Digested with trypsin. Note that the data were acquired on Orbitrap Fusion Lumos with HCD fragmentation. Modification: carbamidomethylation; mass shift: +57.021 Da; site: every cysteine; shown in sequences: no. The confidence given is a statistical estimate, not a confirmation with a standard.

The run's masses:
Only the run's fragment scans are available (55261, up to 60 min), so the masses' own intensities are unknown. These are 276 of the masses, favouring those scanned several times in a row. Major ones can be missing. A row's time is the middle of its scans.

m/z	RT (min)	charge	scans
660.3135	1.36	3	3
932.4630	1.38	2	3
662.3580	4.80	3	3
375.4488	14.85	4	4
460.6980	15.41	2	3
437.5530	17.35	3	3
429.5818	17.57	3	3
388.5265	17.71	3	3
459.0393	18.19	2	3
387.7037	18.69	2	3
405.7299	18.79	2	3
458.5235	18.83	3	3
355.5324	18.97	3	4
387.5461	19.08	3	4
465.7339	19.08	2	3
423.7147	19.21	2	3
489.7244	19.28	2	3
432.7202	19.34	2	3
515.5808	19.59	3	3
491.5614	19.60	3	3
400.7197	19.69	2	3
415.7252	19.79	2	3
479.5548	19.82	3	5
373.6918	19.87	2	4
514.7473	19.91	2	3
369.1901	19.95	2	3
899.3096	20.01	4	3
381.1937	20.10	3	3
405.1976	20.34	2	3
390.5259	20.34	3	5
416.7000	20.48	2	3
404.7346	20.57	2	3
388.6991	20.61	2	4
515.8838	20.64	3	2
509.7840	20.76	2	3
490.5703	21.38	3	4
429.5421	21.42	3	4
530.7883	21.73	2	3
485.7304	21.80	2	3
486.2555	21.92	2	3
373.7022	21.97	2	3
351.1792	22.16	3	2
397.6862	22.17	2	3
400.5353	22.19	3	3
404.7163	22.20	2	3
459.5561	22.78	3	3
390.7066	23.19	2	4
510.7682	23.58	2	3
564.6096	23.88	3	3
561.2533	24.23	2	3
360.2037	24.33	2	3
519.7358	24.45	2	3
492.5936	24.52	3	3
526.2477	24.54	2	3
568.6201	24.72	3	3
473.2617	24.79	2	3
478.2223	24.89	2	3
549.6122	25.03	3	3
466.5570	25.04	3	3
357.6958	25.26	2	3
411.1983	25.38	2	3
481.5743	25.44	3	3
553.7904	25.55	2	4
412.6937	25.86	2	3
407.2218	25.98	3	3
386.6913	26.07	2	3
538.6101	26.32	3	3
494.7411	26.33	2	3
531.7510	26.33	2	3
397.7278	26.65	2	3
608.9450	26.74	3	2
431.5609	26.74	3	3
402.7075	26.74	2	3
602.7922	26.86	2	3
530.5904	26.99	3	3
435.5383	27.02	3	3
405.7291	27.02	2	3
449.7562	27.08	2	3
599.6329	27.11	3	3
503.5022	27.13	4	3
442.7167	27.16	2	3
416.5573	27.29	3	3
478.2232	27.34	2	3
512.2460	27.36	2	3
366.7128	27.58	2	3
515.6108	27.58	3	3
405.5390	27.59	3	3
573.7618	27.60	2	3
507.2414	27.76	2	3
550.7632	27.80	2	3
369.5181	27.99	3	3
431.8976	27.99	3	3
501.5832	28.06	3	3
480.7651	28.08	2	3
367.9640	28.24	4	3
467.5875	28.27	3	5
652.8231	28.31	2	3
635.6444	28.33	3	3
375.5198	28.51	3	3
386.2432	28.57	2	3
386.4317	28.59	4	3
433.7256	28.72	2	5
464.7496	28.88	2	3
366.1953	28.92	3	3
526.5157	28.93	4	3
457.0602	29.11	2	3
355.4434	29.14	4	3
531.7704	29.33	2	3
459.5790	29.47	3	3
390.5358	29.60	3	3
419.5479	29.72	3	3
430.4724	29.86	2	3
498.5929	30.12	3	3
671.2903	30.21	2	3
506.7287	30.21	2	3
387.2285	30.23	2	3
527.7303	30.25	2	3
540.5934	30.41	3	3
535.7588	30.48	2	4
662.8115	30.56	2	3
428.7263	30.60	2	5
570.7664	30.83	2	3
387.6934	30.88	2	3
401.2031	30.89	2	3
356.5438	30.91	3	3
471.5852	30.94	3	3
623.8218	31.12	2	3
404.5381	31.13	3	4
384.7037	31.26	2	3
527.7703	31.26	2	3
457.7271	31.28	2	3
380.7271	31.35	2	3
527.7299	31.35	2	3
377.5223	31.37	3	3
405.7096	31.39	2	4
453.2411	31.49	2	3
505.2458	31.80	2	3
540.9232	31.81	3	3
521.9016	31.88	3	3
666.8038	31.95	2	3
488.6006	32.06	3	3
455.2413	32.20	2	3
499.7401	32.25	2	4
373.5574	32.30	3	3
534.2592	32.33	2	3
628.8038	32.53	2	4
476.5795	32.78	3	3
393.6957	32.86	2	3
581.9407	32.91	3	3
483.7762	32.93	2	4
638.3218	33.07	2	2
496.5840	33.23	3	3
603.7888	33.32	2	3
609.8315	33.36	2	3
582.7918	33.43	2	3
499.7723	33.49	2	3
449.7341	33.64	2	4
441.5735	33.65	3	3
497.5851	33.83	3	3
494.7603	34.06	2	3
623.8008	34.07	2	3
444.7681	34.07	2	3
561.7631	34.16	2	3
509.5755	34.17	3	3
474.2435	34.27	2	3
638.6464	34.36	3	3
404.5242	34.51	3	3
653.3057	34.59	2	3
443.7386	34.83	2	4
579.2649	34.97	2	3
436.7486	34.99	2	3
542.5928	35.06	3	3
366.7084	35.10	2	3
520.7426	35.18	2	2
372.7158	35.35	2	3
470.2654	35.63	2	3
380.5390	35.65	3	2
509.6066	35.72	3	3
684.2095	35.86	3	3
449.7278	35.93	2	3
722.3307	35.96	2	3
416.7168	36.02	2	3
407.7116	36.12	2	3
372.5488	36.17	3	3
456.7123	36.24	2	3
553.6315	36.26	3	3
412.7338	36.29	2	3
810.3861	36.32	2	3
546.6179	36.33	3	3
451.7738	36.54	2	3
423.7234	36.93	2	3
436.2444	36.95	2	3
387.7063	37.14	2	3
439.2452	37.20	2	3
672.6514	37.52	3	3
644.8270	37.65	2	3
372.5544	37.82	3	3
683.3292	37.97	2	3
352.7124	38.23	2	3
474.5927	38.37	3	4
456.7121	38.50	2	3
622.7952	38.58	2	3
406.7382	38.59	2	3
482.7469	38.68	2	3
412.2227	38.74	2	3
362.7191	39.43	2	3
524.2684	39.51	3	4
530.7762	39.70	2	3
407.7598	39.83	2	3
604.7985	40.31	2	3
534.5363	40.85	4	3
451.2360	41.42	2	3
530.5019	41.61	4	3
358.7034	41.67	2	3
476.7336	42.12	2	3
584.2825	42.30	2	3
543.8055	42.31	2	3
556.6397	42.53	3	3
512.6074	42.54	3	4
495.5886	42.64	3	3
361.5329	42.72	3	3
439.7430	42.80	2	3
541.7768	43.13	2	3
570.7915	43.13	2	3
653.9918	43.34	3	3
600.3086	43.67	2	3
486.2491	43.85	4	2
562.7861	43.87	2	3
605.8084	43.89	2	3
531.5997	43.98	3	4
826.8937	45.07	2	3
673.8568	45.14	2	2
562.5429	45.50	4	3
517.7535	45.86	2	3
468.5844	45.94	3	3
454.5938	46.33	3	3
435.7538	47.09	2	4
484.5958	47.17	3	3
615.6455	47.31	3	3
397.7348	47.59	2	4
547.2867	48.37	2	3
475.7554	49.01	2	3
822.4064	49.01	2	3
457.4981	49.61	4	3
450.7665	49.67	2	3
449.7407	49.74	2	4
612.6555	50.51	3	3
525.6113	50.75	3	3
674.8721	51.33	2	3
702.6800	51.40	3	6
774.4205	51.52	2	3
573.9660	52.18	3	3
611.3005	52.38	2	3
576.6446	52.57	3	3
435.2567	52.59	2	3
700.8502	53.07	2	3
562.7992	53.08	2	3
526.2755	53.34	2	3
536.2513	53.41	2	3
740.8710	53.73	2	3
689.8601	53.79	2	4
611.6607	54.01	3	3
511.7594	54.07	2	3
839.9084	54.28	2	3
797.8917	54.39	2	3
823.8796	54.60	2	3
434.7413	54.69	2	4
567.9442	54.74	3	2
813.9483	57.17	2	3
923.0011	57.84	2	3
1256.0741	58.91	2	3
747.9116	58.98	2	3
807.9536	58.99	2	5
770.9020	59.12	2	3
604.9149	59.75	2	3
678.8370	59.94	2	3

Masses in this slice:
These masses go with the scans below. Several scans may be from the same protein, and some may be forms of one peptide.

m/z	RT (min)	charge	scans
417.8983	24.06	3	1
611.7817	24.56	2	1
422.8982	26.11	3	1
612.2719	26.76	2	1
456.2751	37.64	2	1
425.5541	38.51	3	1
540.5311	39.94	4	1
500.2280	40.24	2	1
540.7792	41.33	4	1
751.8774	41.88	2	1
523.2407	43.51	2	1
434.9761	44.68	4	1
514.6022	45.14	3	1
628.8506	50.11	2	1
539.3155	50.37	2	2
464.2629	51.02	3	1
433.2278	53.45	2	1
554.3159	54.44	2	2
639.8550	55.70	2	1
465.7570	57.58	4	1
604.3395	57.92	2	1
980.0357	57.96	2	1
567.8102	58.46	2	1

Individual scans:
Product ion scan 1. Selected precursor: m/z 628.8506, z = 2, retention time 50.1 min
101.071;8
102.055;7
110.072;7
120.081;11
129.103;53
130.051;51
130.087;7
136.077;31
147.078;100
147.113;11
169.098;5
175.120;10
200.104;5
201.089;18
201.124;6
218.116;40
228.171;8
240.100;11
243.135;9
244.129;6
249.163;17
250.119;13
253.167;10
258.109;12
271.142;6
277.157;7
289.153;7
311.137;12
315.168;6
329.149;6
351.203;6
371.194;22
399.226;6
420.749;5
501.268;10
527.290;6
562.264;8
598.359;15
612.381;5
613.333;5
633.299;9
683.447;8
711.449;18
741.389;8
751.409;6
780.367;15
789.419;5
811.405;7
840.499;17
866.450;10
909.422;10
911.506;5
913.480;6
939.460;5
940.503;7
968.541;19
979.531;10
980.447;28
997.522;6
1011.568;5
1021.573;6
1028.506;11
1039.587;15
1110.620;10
Interpreted peaks:
imm(Q)	101.071
imm(E)	102.055
y1-NH3	130.051
y1	147.078
y2-H2O	200.104
y2-NH3	201.089
y2	218.116
b2	228.171
y3-H2O	271.142
y3	289.153
int EQA-H2O	311.137
int EQA	329.149
int LEQ	371.194
b7^2	420.749
b5	598.359
a6	683.447
b6	711.449
b7	840.499
b8	968.541
b9-H2O	1021.573
b9	1039.587
b10	1110.620
Best hit: VKLEQIEQAAQ - very high, 99%

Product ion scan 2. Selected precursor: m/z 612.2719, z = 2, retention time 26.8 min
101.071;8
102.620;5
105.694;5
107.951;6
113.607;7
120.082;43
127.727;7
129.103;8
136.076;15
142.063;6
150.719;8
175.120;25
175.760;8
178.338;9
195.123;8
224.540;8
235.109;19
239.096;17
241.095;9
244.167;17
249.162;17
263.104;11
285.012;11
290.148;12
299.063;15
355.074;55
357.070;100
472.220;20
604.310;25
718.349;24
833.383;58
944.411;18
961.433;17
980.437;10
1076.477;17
Interpreted peaks:
imm(Q)	101.071
imm(F)	120.082
y1	175.120
a2	235.109
b2	263.104
y2	290.148
y8-H2O^2	472.220
y5	604.310
y6	718.349
y7	833.383
y8-NH3	944.411
y8	961.433
y9	1076.477
Best hit: FDQN(+0.98)NSNIDR - high, 95%

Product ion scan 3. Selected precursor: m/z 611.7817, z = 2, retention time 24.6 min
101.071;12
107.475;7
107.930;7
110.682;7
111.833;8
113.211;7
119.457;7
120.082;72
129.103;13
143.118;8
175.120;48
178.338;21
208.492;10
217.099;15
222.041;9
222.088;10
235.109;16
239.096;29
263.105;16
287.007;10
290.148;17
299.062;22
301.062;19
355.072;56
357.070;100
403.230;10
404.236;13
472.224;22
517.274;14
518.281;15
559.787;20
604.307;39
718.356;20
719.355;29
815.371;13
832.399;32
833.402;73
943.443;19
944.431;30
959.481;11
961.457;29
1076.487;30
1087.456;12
Relative to scan 2, this peptide measures about 0.98 Da lighter. Recurring here: that scan's b2, y1, y2, y5 and y6. Moved by the same mass: scan 2's y7 to 832.399.
Interpreted peaks:
imm(Q)	101.071
imm(F)	120.082
y1	175.120
a2	235.109
b2	263.105
y2	290.148
y3	403.230
y8-NH3^2	472.224
y4	517.274
y5	604.307
y6	718.356
y7-NH3	815.371
y7	832.399
y8-NH3	943.443
Best hit: FDQNNSNIDR - very high, 99%

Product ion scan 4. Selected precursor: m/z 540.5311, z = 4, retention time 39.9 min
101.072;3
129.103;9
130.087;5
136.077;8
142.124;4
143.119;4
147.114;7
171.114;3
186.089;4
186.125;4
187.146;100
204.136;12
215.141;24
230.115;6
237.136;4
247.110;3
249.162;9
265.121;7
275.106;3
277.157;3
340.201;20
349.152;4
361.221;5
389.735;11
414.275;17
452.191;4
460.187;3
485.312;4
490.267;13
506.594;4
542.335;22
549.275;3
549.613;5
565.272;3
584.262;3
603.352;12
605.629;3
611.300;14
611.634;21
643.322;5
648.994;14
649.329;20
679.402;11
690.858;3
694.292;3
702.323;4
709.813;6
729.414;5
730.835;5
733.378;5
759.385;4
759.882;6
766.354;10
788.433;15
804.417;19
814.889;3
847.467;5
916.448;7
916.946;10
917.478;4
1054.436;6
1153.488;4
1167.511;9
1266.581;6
Interpreted peaks:
imm(Q)	101.072
y1-H2O	129.103
y1-NH3	130.087
int IG-CO	143.119
y1	147.114
int IG	171.114
int QG	186.089
y2-H2O	186.125
a2	187.146
y2	204.136
b2	215.141
int VH	237.136
y7^2	340.201
y8^2	389.735
y4	414.275
y5	485.312
y15^3	506.594
y6	542.335
y17^3	549.275
y17^3 13C	549.613
y19^3	611.300
y19^3 13C	611.634
y20^3	648.994
y20^3 13C	649.329
y14^2	690.858
y15^2	759.385
y15^2 13C	759.882
y19^2	916.448
y19^2 13C	916.946
Best hit: TIIGEGAHNQGTSDVHGAPLGK - very high, 99%

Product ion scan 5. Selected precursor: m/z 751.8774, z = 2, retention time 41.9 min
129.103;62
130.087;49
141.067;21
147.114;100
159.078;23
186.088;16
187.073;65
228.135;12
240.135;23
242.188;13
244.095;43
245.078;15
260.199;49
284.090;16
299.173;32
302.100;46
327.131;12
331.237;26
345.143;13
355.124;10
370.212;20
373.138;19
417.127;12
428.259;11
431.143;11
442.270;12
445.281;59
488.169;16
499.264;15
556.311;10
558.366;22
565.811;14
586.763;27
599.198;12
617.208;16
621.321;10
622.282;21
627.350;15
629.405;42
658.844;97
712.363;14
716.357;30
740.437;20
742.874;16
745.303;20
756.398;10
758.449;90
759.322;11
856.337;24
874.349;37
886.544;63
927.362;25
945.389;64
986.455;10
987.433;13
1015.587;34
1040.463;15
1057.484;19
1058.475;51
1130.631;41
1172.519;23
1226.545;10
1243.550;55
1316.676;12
Interpreted peaks:
y1-H2O	129.103
y1-NH3	130.087
y1	147.114
a2	159.078
int NA	186.088
b2	187.073
int IN	228.135
y2-H2O	242.188
b3	244.095
int ED	245.078
y2	260.199
int DGE-H2O	284.090
int AIN	299.173
int DGE	302.100
y3	331.237
a4	345.143
b4-H2O	355.124
int AINA	370.212
b4	373.138
int DGED	417.127
y4-NH3	428.259
int GEDE	431.143
int KEAI	442.270
y4	445.281
b5	488.169
y5	558.366
y10^2	565.811
b11^2	586.763
b6-H2O	599.198
b6	617.208
b12^2	622.282
y6	629.405
y12^2	658.844
y13^2	716.357
y7-H2O	740.437
precursor-H2O^2	742.874
b7	745.303
y7	758.449
b8-H2O	856.337
b8	874.349
y8	886.544
b9	945.389
y9	1015.587
b10-H2O	1040.463
b10	1058.475
b11	1172.519
b12	1243.550
y12	1316.676
Best hit: ADGEDEKEAINAIK - very high, 99%

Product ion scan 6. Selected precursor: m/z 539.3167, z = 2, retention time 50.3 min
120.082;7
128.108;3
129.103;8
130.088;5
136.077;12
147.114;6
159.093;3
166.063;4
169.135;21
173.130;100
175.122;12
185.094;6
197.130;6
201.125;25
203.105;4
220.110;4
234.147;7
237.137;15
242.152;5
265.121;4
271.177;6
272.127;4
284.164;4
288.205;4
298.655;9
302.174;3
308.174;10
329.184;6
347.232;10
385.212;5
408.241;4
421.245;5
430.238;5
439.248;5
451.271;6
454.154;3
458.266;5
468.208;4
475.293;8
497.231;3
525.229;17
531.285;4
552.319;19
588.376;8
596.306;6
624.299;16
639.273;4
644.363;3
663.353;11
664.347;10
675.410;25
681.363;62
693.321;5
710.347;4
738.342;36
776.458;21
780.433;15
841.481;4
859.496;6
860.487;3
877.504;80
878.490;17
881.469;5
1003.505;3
Interpreted peaks:
y1-H2O	129.103
y1-NH3	130.088
y1	147.114
a2	173.130
int TT-H2O	185.094
b2	201.125
int TT	203.105
y2	234.147
int LQ	242.152
b3-H2O	284.164
b3	302.174
int SLQ	329.184
y3	347.232
b4-H2O	385.212
y4-NH3	458.266
y4	475.293
y5	588.376
y6	675.410
y7	776.458
y8-H2O	859.496
y8-NH3	860.487
y8	877.504
Best hit: SITTSLQLSK - very high, 99%

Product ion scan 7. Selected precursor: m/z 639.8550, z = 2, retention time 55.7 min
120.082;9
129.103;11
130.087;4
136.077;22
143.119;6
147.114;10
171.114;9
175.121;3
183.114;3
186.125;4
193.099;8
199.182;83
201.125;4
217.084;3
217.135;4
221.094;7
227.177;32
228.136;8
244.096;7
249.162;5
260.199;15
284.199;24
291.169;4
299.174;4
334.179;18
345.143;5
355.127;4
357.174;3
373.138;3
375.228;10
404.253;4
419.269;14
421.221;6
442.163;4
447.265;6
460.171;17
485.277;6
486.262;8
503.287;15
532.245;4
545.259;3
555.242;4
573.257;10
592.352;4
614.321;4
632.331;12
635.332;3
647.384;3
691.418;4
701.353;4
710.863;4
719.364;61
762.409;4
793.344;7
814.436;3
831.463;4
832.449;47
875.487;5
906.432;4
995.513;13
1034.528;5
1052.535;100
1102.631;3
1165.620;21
Interpreted peaks:
y1-H2O	129.103
y1-NH3	130.087
imm(Y)	136.077
int LG-CO	143.119
y1	147.114
int LG	171.114
int IS-H2O	183.114
int GY-CO	193.099
a2	199.182
int IS	201.125
int SE	217.084
int GY	221.094
b2	227.177
int QD	244.096
y2	260.199
b3	284.199
int LGY	334.179
int SEQ	345.143
int EQD-H2O	355.127
int EQD	373.138
y3	375.228
a4	419.269
b4	447.265
int SEQD	460.171
y4-H2O	485.277
y4-NH3	486.262
y4	503.287
y5-H2O	614.321
y5	632.331
b6	647.384
y6-H2O	701.353
y6	719.364
y7-H2O	814.436
y7	832.449
y8	995.513
y9-H2O	1034.528
y9	1052.535
y10	1165.620
Best hit: ILGYISEQDLK - very high, 99%

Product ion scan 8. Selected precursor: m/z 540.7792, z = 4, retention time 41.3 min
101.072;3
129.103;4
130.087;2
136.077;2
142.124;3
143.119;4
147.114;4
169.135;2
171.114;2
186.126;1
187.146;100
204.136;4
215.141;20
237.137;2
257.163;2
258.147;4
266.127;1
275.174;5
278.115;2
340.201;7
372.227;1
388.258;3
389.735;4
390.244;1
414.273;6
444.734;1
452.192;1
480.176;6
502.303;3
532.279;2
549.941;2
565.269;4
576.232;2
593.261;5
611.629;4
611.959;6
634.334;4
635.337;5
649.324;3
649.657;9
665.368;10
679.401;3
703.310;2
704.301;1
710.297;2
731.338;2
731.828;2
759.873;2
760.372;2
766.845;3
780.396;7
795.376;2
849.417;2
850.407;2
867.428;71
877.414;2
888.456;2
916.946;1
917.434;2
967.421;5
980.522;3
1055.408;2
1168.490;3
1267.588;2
Interpreted peaks:
imm(Q)	101.072
y1-H2O	129.103
y1-NH3	130.087
int IG-CO	143.119
y1	147.114
int IG	171.114
y2-H2O	186.126
a2	187.146
y2	204.136
b2	215.141
int VH	237.137
int GAH	266.127
y7^2	340.201
y8^2	389.735
y4	414.273
int AHN(+0.98)Q	452.192
y11-H2O^2	532.279
y19^3	611.629
y19^3 13C	611.959
y20^3	649.324
y7	679.401
y15^2	759.873
y15^2 13C	760.372
b9-NH3	877.414
y19^2	916.946
y10	980.522
b13	1267.588
Best hit: TIIGEGAHN(+0.98)QGTSDVHGAPLGK - low, 50% or TIIGEGAHNQ(+0.98)GTSDVHGAPLGK - low, 40%
Same sequence; the site is what is uncertain.

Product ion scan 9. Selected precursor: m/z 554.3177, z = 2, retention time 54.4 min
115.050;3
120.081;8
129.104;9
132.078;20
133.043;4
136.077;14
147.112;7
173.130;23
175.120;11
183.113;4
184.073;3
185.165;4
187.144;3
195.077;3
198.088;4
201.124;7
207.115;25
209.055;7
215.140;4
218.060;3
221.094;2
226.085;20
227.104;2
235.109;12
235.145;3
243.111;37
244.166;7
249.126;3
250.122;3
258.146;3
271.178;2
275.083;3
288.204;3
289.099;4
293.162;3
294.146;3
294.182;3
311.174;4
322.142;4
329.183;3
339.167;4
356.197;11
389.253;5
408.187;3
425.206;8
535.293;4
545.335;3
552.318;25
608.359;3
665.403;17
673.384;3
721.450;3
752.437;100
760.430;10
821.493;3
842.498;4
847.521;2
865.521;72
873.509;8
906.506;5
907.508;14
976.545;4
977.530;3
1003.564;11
Interpreted peaks:
imm(Y)	136.077
int IS-CO	173.130
y1	175.120
int IS-H2O	183.113
int TI-CO	187.144
int IS	201.124
int TI	215.140
b2-NH3	226.085
b2	243.111
y2-NH3	271.178
y2	288.204
int QIS-H2O	311.174
int QIS	329.183
b3-NH3	339.167
b3	356.197
y3	389.253
y4-NH3	535.293
y4	552.318
y5	665.403
y6	752.437
y7	865.521
Best hit: NQISIYTIR - very high, 99%

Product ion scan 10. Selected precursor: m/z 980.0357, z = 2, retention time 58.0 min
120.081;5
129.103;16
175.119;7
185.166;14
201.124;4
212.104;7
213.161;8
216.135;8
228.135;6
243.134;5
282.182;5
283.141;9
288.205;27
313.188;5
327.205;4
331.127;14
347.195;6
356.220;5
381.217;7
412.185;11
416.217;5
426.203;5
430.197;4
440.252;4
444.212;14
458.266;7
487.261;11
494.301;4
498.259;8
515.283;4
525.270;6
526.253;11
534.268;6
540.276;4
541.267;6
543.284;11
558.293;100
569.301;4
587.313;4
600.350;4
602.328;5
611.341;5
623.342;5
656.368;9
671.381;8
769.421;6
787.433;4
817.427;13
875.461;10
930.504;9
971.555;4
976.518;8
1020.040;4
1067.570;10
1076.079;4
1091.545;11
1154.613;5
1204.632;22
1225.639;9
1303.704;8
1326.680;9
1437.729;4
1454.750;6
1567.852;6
Interpreted peaks:
imm(F)	120.081
y1-H2O	129.103
a2	185.166
int PN	212.104
b2	213.161
int NL	228.135
b3-H2O	282.182
int PNA	283.141
int NLV	327.205
int SEN	331.127
y3	347.195
int PNAE	412.185
int VSEN	430.197
y4-NH3	444.212
a5	515.283
b5-H2O	525.270
b5-NH3	526.253
y5-H2O	540.276
y5-NH3	541.267
b5	543.284
y5	558.293
b6	656.368
y6	671.381
y8	875.461
y9	976.518
b10-NH3	1067.570
y10	1091.545
y11	1204.632
y12	1303.704
Best hit: IVSENLVLDTGFIPNAEK - very high, 99%
Probable co-eluting peptide: LSKEETVLATVQALQTASHLSQQADLR, 3+, precursor 979.87. Ions: y1 175.119, b2 201.124, y2 288.205, b4 458.266, b5 587.313, y5 602.328, y7 817.427, y8 930.504, b9 971.555, y11 1225.639, y12 1326.680, y13 1454.750

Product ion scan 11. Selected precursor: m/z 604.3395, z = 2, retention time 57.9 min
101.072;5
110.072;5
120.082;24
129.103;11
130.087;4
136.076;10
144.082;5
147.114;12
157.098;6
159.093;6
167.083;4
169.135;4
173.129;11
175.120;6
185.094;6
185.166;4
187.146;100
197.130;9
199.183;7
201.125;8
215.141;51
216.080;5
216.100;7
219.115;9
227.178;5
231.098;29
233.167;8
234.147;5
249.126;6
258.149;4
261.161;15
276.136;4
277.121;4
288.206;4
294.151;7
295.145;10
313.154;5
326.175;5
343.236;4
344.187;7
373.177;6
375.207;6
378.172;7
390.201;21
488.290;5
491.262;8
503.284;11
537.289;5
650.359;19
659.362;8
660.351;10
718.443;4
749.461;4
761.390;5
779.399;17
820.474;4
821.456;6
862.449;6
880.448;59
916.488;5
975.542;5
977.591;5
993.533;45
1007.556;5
Interpreted peaks:
imm(F)	120.082
y1-H2O	129.103
y1-NH3	130.087
y1	147.114
a2	187.146
b2-H2O	197.130
int LI-CO	199.183
b2	215.141
int LI	227.178
int TE	231.098
int FL-CO	233.167
int EF-CO	249.126
y2-H2O	258.149
int FL	261.161
int EF	277.121
int ITE-H2O	326.175
int ITE	344.187
y3-NH3	373.177
int FLN	375.207
int TEF	378.172
y3	390.201
y4	503.284
y5	650.359
y6-H2O	761.390
y6	779.399
y7	880.448
y8	993.533
Best hit: TLITEFLNQ(+0.98)K - high, 90% or TLITEFLN(+0.98)QK - very low, 10%
Same sequence; the site is what is uncertain.

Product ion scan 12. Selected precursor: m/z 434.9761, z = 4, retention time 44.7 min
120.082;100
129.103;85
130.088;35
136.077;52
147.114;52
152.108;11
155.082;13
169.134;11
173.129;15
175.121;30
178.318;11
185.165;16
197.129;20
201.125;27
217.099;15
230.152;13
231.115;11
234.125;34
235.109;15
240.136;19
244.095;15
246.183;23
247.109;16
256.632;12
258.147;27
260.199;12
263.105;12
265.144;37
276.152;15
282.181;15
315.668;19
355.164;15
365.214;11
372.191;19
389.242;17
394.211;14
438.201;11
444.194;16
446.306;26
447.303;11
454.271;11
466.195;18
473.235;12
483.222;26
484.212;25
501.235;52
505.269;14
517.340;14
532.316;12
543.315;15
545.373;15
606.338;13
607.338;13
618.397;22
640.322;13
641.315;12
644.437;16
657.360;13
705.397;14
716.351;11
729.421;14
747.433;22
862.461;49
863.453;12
Interpreted peaks:
imm(F)	120.082
y1-H2O	129.103
y1-NH3	130.088
y1	147.114
a2	230.152
b2-H2O	240.136
b2	258.147
b3-NH3	355.164
y6-H2O^2	365.214
b3	372.191
y3	389.242
b4-H2O	483.222
b4-NH3	484.212
b4	501.235
y8^2	505.269
y4	517.340
y6-H2O	729.421
y6	747.433
y7	862.461
Best hit: KENELNFDETKLEK - very high, 99%

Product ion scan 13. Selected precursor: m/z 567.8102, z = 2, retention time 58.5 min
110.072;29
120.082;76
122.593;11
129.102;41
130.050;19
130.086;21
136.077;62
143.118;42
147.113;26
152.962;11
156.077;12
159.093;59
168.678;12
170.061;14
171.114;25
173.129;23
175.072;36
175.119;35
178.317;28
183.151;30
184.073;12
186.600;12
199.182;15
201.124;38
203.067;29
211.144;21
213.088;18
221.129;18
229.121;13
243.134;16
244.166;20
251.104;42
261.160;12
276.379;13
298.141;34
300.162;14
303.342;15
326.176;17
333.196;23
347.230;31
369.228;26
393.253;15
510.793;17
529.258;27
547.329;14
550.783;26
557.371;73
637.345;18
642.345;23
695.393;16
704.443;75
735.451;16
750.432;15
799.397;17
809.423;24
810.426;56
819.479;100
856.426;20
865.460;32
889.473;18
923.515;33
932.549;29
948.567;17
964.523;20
Interpreted peaks:
imm(F)	120.082
y1-H2O	129.102
y1-NH3	130.086
y1	147.113
a2	175.072
b2	203.067
b3-H2O	298.141
y3	347.230
y5	557.371
y6	704.443
y8	932.549
Best hit: DSLDFPLSLK - very high, 98%

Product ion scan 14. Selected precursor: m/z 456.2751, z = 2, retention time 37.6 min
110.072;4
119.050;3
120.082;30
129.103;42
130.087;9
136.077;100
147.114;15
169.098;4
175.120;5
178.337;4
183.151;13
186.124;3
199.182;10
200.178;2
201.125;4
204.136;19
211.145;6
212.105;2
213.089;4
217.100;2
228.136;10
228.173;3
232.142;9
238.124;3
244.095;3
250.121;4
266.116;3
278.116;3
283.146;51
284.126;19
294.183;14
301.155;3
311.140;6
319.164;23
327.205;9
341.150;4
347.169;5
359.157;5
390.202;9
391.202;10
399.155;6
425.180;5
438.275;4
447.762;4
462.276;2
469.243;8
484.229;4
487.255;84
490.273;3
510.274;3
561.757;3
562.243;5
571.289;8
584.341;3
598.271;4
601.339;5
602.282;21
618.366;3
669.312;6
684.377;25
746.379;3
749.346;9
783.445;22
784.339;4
Interpreted peaks:
imm(F)	120.082
y1-H2O	129.103
y1-NH3	130.087
imm(Y)	136.077
y1	147.114
a2	200.178
b2-NH3	211.145
b2	228.173
y2	294.183
int VLN	327.205
int LNY	391.202
b4-NH3	438.275
precursor-NH3^2	447.762
int VLNY	490.273
y4	571.289
b5-NH3	601.339
b5	618.366
y5	684.377
y6	783.445
Best hit: KVLNYFK - very high, 99%

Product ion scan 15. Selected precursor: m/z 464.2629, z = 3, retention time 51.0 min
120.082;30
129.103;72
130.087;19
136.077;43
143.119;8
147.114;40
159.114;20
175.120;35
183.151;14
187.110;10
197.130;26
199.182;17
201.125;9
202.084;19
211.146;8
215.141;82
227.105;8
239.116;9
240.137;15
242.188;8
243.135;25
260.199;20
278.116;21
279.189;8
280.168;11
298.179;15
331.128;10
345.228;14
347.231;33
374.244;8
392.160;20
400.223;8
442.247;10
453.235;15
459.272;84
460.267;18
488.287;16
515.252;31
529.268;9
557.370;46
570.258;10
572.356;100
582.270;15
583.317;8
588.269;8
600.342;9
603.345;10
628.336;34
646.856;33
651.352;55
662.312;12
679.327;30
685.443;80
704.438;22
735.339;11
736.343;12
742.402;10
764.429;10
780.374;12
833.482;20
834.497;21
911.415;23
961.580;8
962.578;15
Interpreted peaks:
imm(F)	120.082
y1-H2O	129.103
y1-NH3	130.087
y1	147.114
a2	159.114
b2	187.110
y2-H2O	242.188
y2	260.199
y5^2	279.189
y3	347.231
y5	557.370
y6	704.438
y7	833.482
y8	961.580
Best hit: VSNEKEFPISLK - very high, 99%
Probable co-eluting peptide: EIIINAVR, 2+, precursor 464.29. Ions: y1 175.120, b2 243.135, y3 345.228, y4 459.272, y5 572.356, y6 685.443

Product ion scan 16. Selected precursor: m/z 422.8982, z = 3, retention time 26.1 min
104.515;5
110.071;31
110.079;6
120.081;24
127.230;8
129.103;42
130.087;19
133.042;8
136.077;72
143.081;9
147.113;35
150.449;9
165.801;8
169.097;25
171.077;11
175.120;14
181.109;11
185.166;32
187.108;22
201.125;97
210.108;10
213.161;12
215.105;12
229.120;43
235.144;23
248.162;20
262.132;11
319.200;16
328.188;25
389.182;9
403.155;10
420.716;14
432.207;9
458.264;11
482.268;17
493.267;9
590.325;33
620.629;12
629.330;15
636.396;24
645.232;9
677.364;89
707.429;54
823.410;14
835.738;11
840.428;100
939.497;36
Interpreted peaks:
y1-H2O	129.103
y1-NH3	130.087
imm(Y)	136.077
y1	147.113
int IV-CO	185.166
a2	187.108
int DI-CO	201.125
int IV	213.161
b2	215.105
int DI	229.120
b3	328.188
y7^2	420.716
b5	590.325
b6	677.364
y7-NH3	823.410
y7	840.428
y8	939.497
Best hit: VDIVYSSNNKK - very high, 99%

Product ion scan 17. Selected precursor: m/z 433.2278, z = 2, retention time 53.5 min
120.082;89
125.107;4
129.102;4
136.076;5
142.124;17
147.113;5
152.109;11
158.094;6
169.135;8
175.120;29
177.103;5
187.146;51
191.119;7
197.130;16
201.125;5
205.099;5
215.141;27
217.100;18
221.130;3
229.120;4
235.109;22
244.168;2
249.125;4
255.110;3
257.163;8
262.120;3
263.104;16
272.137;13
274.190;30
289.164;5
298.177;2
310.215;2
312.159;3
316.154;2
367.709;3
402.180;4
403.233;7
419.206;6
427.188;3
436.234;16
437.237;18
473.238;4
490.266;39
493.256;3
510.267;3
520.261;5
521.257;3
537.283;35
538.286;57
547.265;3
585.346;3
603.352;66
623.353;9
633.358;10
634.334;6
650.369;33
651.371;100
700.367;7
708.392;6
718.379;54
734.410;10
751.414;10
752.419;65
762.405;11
Interpreted peaks:
imm(F)	120.082
y1-NH3	158.094
y1	175.120
a2	235.109
y2-NH3	257.163
b2	263.104
y2	274.190
int DLS	316.154
y3	403.233
y4-NH3	473.238
y4	490.266
y5-H2O	585.346
y5	603.352
y6-H2O	700.367
y6	718.379
Best hit: FDLSEVR - very high, 99%

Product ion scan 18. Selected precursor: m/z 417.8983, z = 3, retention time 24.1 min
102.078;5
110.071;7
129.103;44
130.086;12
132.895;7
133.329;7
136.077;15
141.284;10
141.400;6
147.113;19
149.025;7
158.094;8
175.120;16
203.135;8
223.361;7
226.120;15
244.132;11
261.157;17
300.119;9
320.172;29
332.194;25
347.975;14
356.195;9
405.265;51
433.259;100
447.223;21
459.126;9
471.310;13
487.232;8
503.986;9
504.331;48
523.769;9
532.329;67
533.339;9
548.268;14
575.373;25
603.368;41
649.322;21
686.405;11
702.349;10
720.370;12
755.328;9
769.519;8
Interpreted peaks:
y1-H2O	129.103
y1-NH3	130.086
imm(Y)	136.077
y1	147.113
y2-NH3	244.132
y2	261.157
b2	320.172
y3	332.194
a3	405.265
b3	433.259
y4	447.223
a4	504.331
b4	532.329
y5	548.268
a5	575.373
b5	603.368
y6	649.322
b6-H2O	686.405
y7-H2O	702.349
y7	720.370
Best hit: RYIVATTDANK - very high, 99%

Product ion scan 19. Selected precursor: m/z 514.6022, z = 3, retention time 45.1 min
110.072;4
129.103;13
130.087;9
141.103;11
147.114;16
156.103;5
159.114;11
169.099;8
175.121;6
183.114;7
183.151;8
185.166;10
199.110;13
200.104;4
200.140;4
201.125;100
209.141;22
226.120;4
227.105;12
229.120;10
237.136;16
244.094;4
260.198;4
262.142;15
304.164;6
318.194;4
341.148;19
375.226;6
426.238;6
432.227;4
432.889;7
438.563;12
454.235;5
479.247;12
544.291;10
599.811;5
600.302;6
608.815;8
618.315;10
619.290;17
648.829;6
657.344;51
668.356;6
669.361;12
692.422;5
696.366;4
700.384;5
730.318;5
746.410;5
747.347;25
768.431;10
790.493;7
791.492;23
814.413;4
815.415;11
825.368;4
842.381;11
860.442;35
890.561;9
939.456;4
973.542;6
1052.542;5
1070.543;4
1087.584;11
Interpreted peaks:
y1-H2O	129.103
y1-NH3	130.087
y1	147.114
int PE-CO	199.110
a2	201.125
int PE	227.105
b2	229.120
int EN	244.094
y2	262.142
int PEN	341.148
y3	375.226
y11^3	438.563
b8-NH3^2	454.235
y9^2	544.291
y10-H2O^2	599.811
y5-H2O	600.302
y10^2	608.815
y5	618.315
y11-NH3^2	648.829
y11^2	657.344
y6	746.410
y8	973.542
y9	1087.584
Best hit: DLPENINKNEIDK - very high, 99%

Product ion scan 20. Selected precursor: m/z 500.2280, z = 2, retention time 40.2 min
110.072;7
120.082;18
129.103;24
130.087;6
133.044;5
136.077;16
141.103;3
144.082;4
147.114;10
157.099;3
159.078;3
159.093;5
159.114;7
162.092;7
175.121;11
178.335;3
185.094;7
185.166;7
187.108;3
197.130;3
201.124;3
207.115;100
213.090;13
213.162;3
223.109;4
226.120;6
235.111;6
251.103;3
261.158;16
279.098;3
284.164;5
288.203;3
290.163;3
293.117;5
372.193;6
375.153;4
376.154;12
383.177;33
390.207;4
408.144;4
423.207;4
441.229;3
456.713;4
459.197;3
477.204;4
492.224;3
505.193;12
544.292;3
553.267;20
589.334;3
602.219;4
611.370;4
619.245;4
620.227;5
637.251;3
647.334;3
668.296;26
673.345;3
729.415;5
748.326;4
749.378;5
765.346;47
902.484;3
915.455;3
Interpreted peaks:
imm(F)	120.082
y1-H2O	129.103
y1-NH3	130.087
imm(Y)	136.077
y1	147.114
int PD-CO	185.094
a2	207.115
int PD	213.090
b2	235.111
int DY-CO	251.103
y2	261.158
int DY	279.098
int YE	293.117
y3-H2O	372.193
int PDY	376.154
y6^2	383.177
int DYE	408.144
y7^2	456.713
y4	553.267
int PDYEN	619.245
y5	668.296
y6-NH3	748.326
y6	765.346
Best hit: SFPDYENK - very high, 99%

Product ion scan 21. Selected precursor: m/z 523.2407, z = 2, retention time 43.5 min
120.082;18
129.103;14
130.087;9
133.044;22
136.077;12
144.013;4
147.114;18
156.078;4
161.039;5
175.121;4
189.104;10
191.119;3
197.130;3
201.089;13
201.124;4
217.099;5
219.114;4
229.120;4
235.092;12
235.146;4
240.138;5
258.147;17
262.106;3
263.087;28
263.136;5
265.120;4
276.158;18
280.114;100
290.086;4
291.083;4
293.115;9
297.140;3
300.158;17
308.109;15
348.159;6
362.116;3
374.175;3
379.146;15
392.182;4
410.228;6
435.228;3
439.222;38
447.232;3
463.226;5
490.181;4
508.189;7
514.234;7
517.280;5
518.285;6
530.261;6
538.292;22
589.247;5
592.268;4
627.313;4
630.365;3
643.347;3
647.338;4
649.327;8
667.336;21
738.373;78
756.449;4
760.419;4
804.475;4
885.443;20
Interpreted peaks:
imm(F)	120.082
y1-H2O	129.103
y1-NH3	130.087
a1	133.044
imm(Y)	136.077
y1	147.114
int FA-CO	191.119
int AE	201.089
int EV-CO	201.124
int FA	219.114
int EV	229.120
y2-H2O	258.147
int YE-CO	265.120
y2	276.158
a2	280.114
int YE	293.115
int AEV	300.158
b2	308.109
int FAE	348.159
int EVY-H2O	374.175
b3	379.146
int EVY	392.182
y3	439.222
int AEVY	463.226
b4-H2O	490.181
b4	508.189
precursor-H2O^2	514.234
y4	538.292
b5-H2O	589.247
y5-H2O	649.327
y5	667.336
y6	738.373
y7	885.443
Best hit: CFAEVYEK - very high, 99%

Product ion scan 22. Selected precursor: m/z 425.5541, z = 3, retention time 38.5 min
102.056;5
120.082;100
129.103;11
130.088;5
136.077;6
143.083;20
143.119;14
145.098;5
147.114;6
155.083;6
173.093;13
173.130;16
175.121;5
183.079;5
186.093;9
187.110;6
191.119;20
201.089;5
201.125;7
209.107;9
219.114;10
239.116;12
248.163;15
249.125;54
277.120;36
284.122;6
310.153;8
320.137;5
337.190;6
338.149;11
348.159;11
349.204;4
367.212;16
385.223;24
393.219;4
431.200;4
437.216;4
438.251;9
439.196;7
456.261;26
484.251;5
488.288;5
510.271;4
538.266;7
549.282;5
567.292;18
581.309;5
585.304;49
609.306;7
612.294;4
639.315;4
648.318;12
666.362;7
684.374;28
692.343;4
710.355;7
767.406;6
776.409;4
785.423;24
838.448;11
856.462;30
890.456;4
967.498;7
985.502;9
Interpreted peaks:
imm(E)	102.056
imm(F)	120.082
y1-H2O	129.103
y1-NH3	130.088
b2	143.083
int AT-CO	145.098
y1	147.114
int AT-H2O	155.083
int AT	173.093
int TV-CO	173.130
int EA-H2O	183.079
int AF-CO	191.119
int EA	201.089
int TV	201.125
int AH	209.107
int AF	219.114
int HT	239.116
y2	248.163
int FE-CO	249.125
int FE	277.120
int AHT	310.153
int EAH-H2O	320.137
int EAH	338.149
int AFE	348.159
y3-H2O	367.212
y3	385.223
y7^2	393.219
int VEAH	437.216
y4-H2O	438.251
int EAHT	439.196
y4	456.261
y9-H2O^2	484.251
y5-H2O	567.292
y5	585.304
y6-H2O	666.362
y6	684.374
y7-H2O	767.406
y7	785.423
y8-H2O	838.448
y8	856.462
y9-H2O	967.498
y9	985.502
Best hit: AAFEATVEAHTK - very high, 99%

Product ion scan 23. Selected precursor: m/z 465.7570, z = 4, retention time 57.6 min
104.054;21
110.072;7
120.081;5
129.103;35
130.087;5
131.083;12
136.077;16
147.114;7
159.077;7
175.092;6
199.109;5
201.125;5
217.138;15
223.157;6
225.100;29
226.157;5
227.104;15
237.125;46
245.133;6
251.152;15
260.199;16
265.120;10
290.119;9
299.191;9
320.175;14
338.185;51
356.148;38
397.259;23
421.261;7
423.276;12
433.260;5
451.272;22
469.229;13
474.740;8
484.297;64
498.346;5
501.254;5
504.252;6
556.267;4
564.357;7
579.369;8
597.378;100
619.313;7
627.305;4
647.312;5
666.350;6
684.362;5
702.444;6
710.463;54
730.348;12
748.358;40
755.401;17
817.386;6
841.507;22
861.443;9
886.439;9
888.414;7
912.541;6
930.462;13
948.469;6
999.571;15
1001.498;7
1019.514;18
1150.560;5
Interpreted peaks:
imm(M)	104.054
imm(H)	110.072
y1-H2O	129.103
y1-NH3	130.087
int SA-CO	131.083
imm(Y)	136.077
y1	147.114
int SA	159.077
int PE-CO	199.109
int IS	201.125
int MI-CO	217.138
int HL-CO	223.157
int SH	225.100
int KP	226.157
int PE	227.104
a2	237.125
int MI	245.133
int HL	251.152
y2	260.199
b2	265.120
int SAM	290.119
y5^2	299.191
int LSH-H2O	320.175
int LSH	338.185
int PEE	356.148
y3	397.259
y7^2	421.261
int ILSH	451.272
b8^2	474.740
y4	484.297
b9-H2O^2	501.254
int PEEIS	556.267
y5-H2O	579.369
y5	597.378
b5	619.313
int PEEISA	627.305
y6	710.463
b6-H2O	730.348
b6	748.358
y7	841.507
b7	861.443
y8	912.541
b8-H2O	930.462
b8	948.469
y9	999.571
b9-H2O	1001.498
b9	1019.514
b10	1150.560
Best hit: TYKPEEISAMILSHLK - very high, 99%

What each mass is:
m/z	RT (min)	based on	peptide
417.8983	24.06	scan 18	RYIVATTDANK
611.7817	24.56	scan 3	FDQNNSNIDR
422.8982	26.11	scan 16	VDIVYSSNNKK
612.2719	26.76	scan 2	FDQN(+0.98)NSNIDR
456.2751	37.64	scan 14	KVLNYFK
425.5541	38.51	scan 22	AAFEATVEAHTK
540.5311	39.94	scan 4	TIIGEGAHNQGTSDVHGAPLGK
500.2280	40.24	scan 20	SFPDYENK
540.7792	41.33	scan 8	TIIGEGAHN(+0.98)QGTSDVHGAPLGK (site uncertain)
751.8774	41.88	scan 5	ADGEDEKEAINAIK
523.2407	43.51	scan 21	CFAEVYEK
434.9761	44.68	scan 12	KENELNFDETKLEK
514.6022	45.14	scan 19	DLPENINKNEIDK
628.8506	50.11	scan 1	VKLEQIEQAAQ
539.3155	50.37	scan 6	SITTSLQLSK
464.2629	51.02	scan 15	VSNEKEFPISLK
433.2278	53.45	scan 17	FDLSEVR
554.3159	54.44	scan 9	NQISIYTIR
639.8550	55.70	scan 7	ILGYISEQDLK
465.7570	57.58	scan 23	TYKPEEISAMILSHLK
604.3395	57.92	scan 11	TLITEFLNQ(+0.98)K (site uncertain)
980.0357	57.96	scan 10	IVSENLVLDTGFIPNAEK
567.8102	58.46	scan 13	DSLDFPLSLK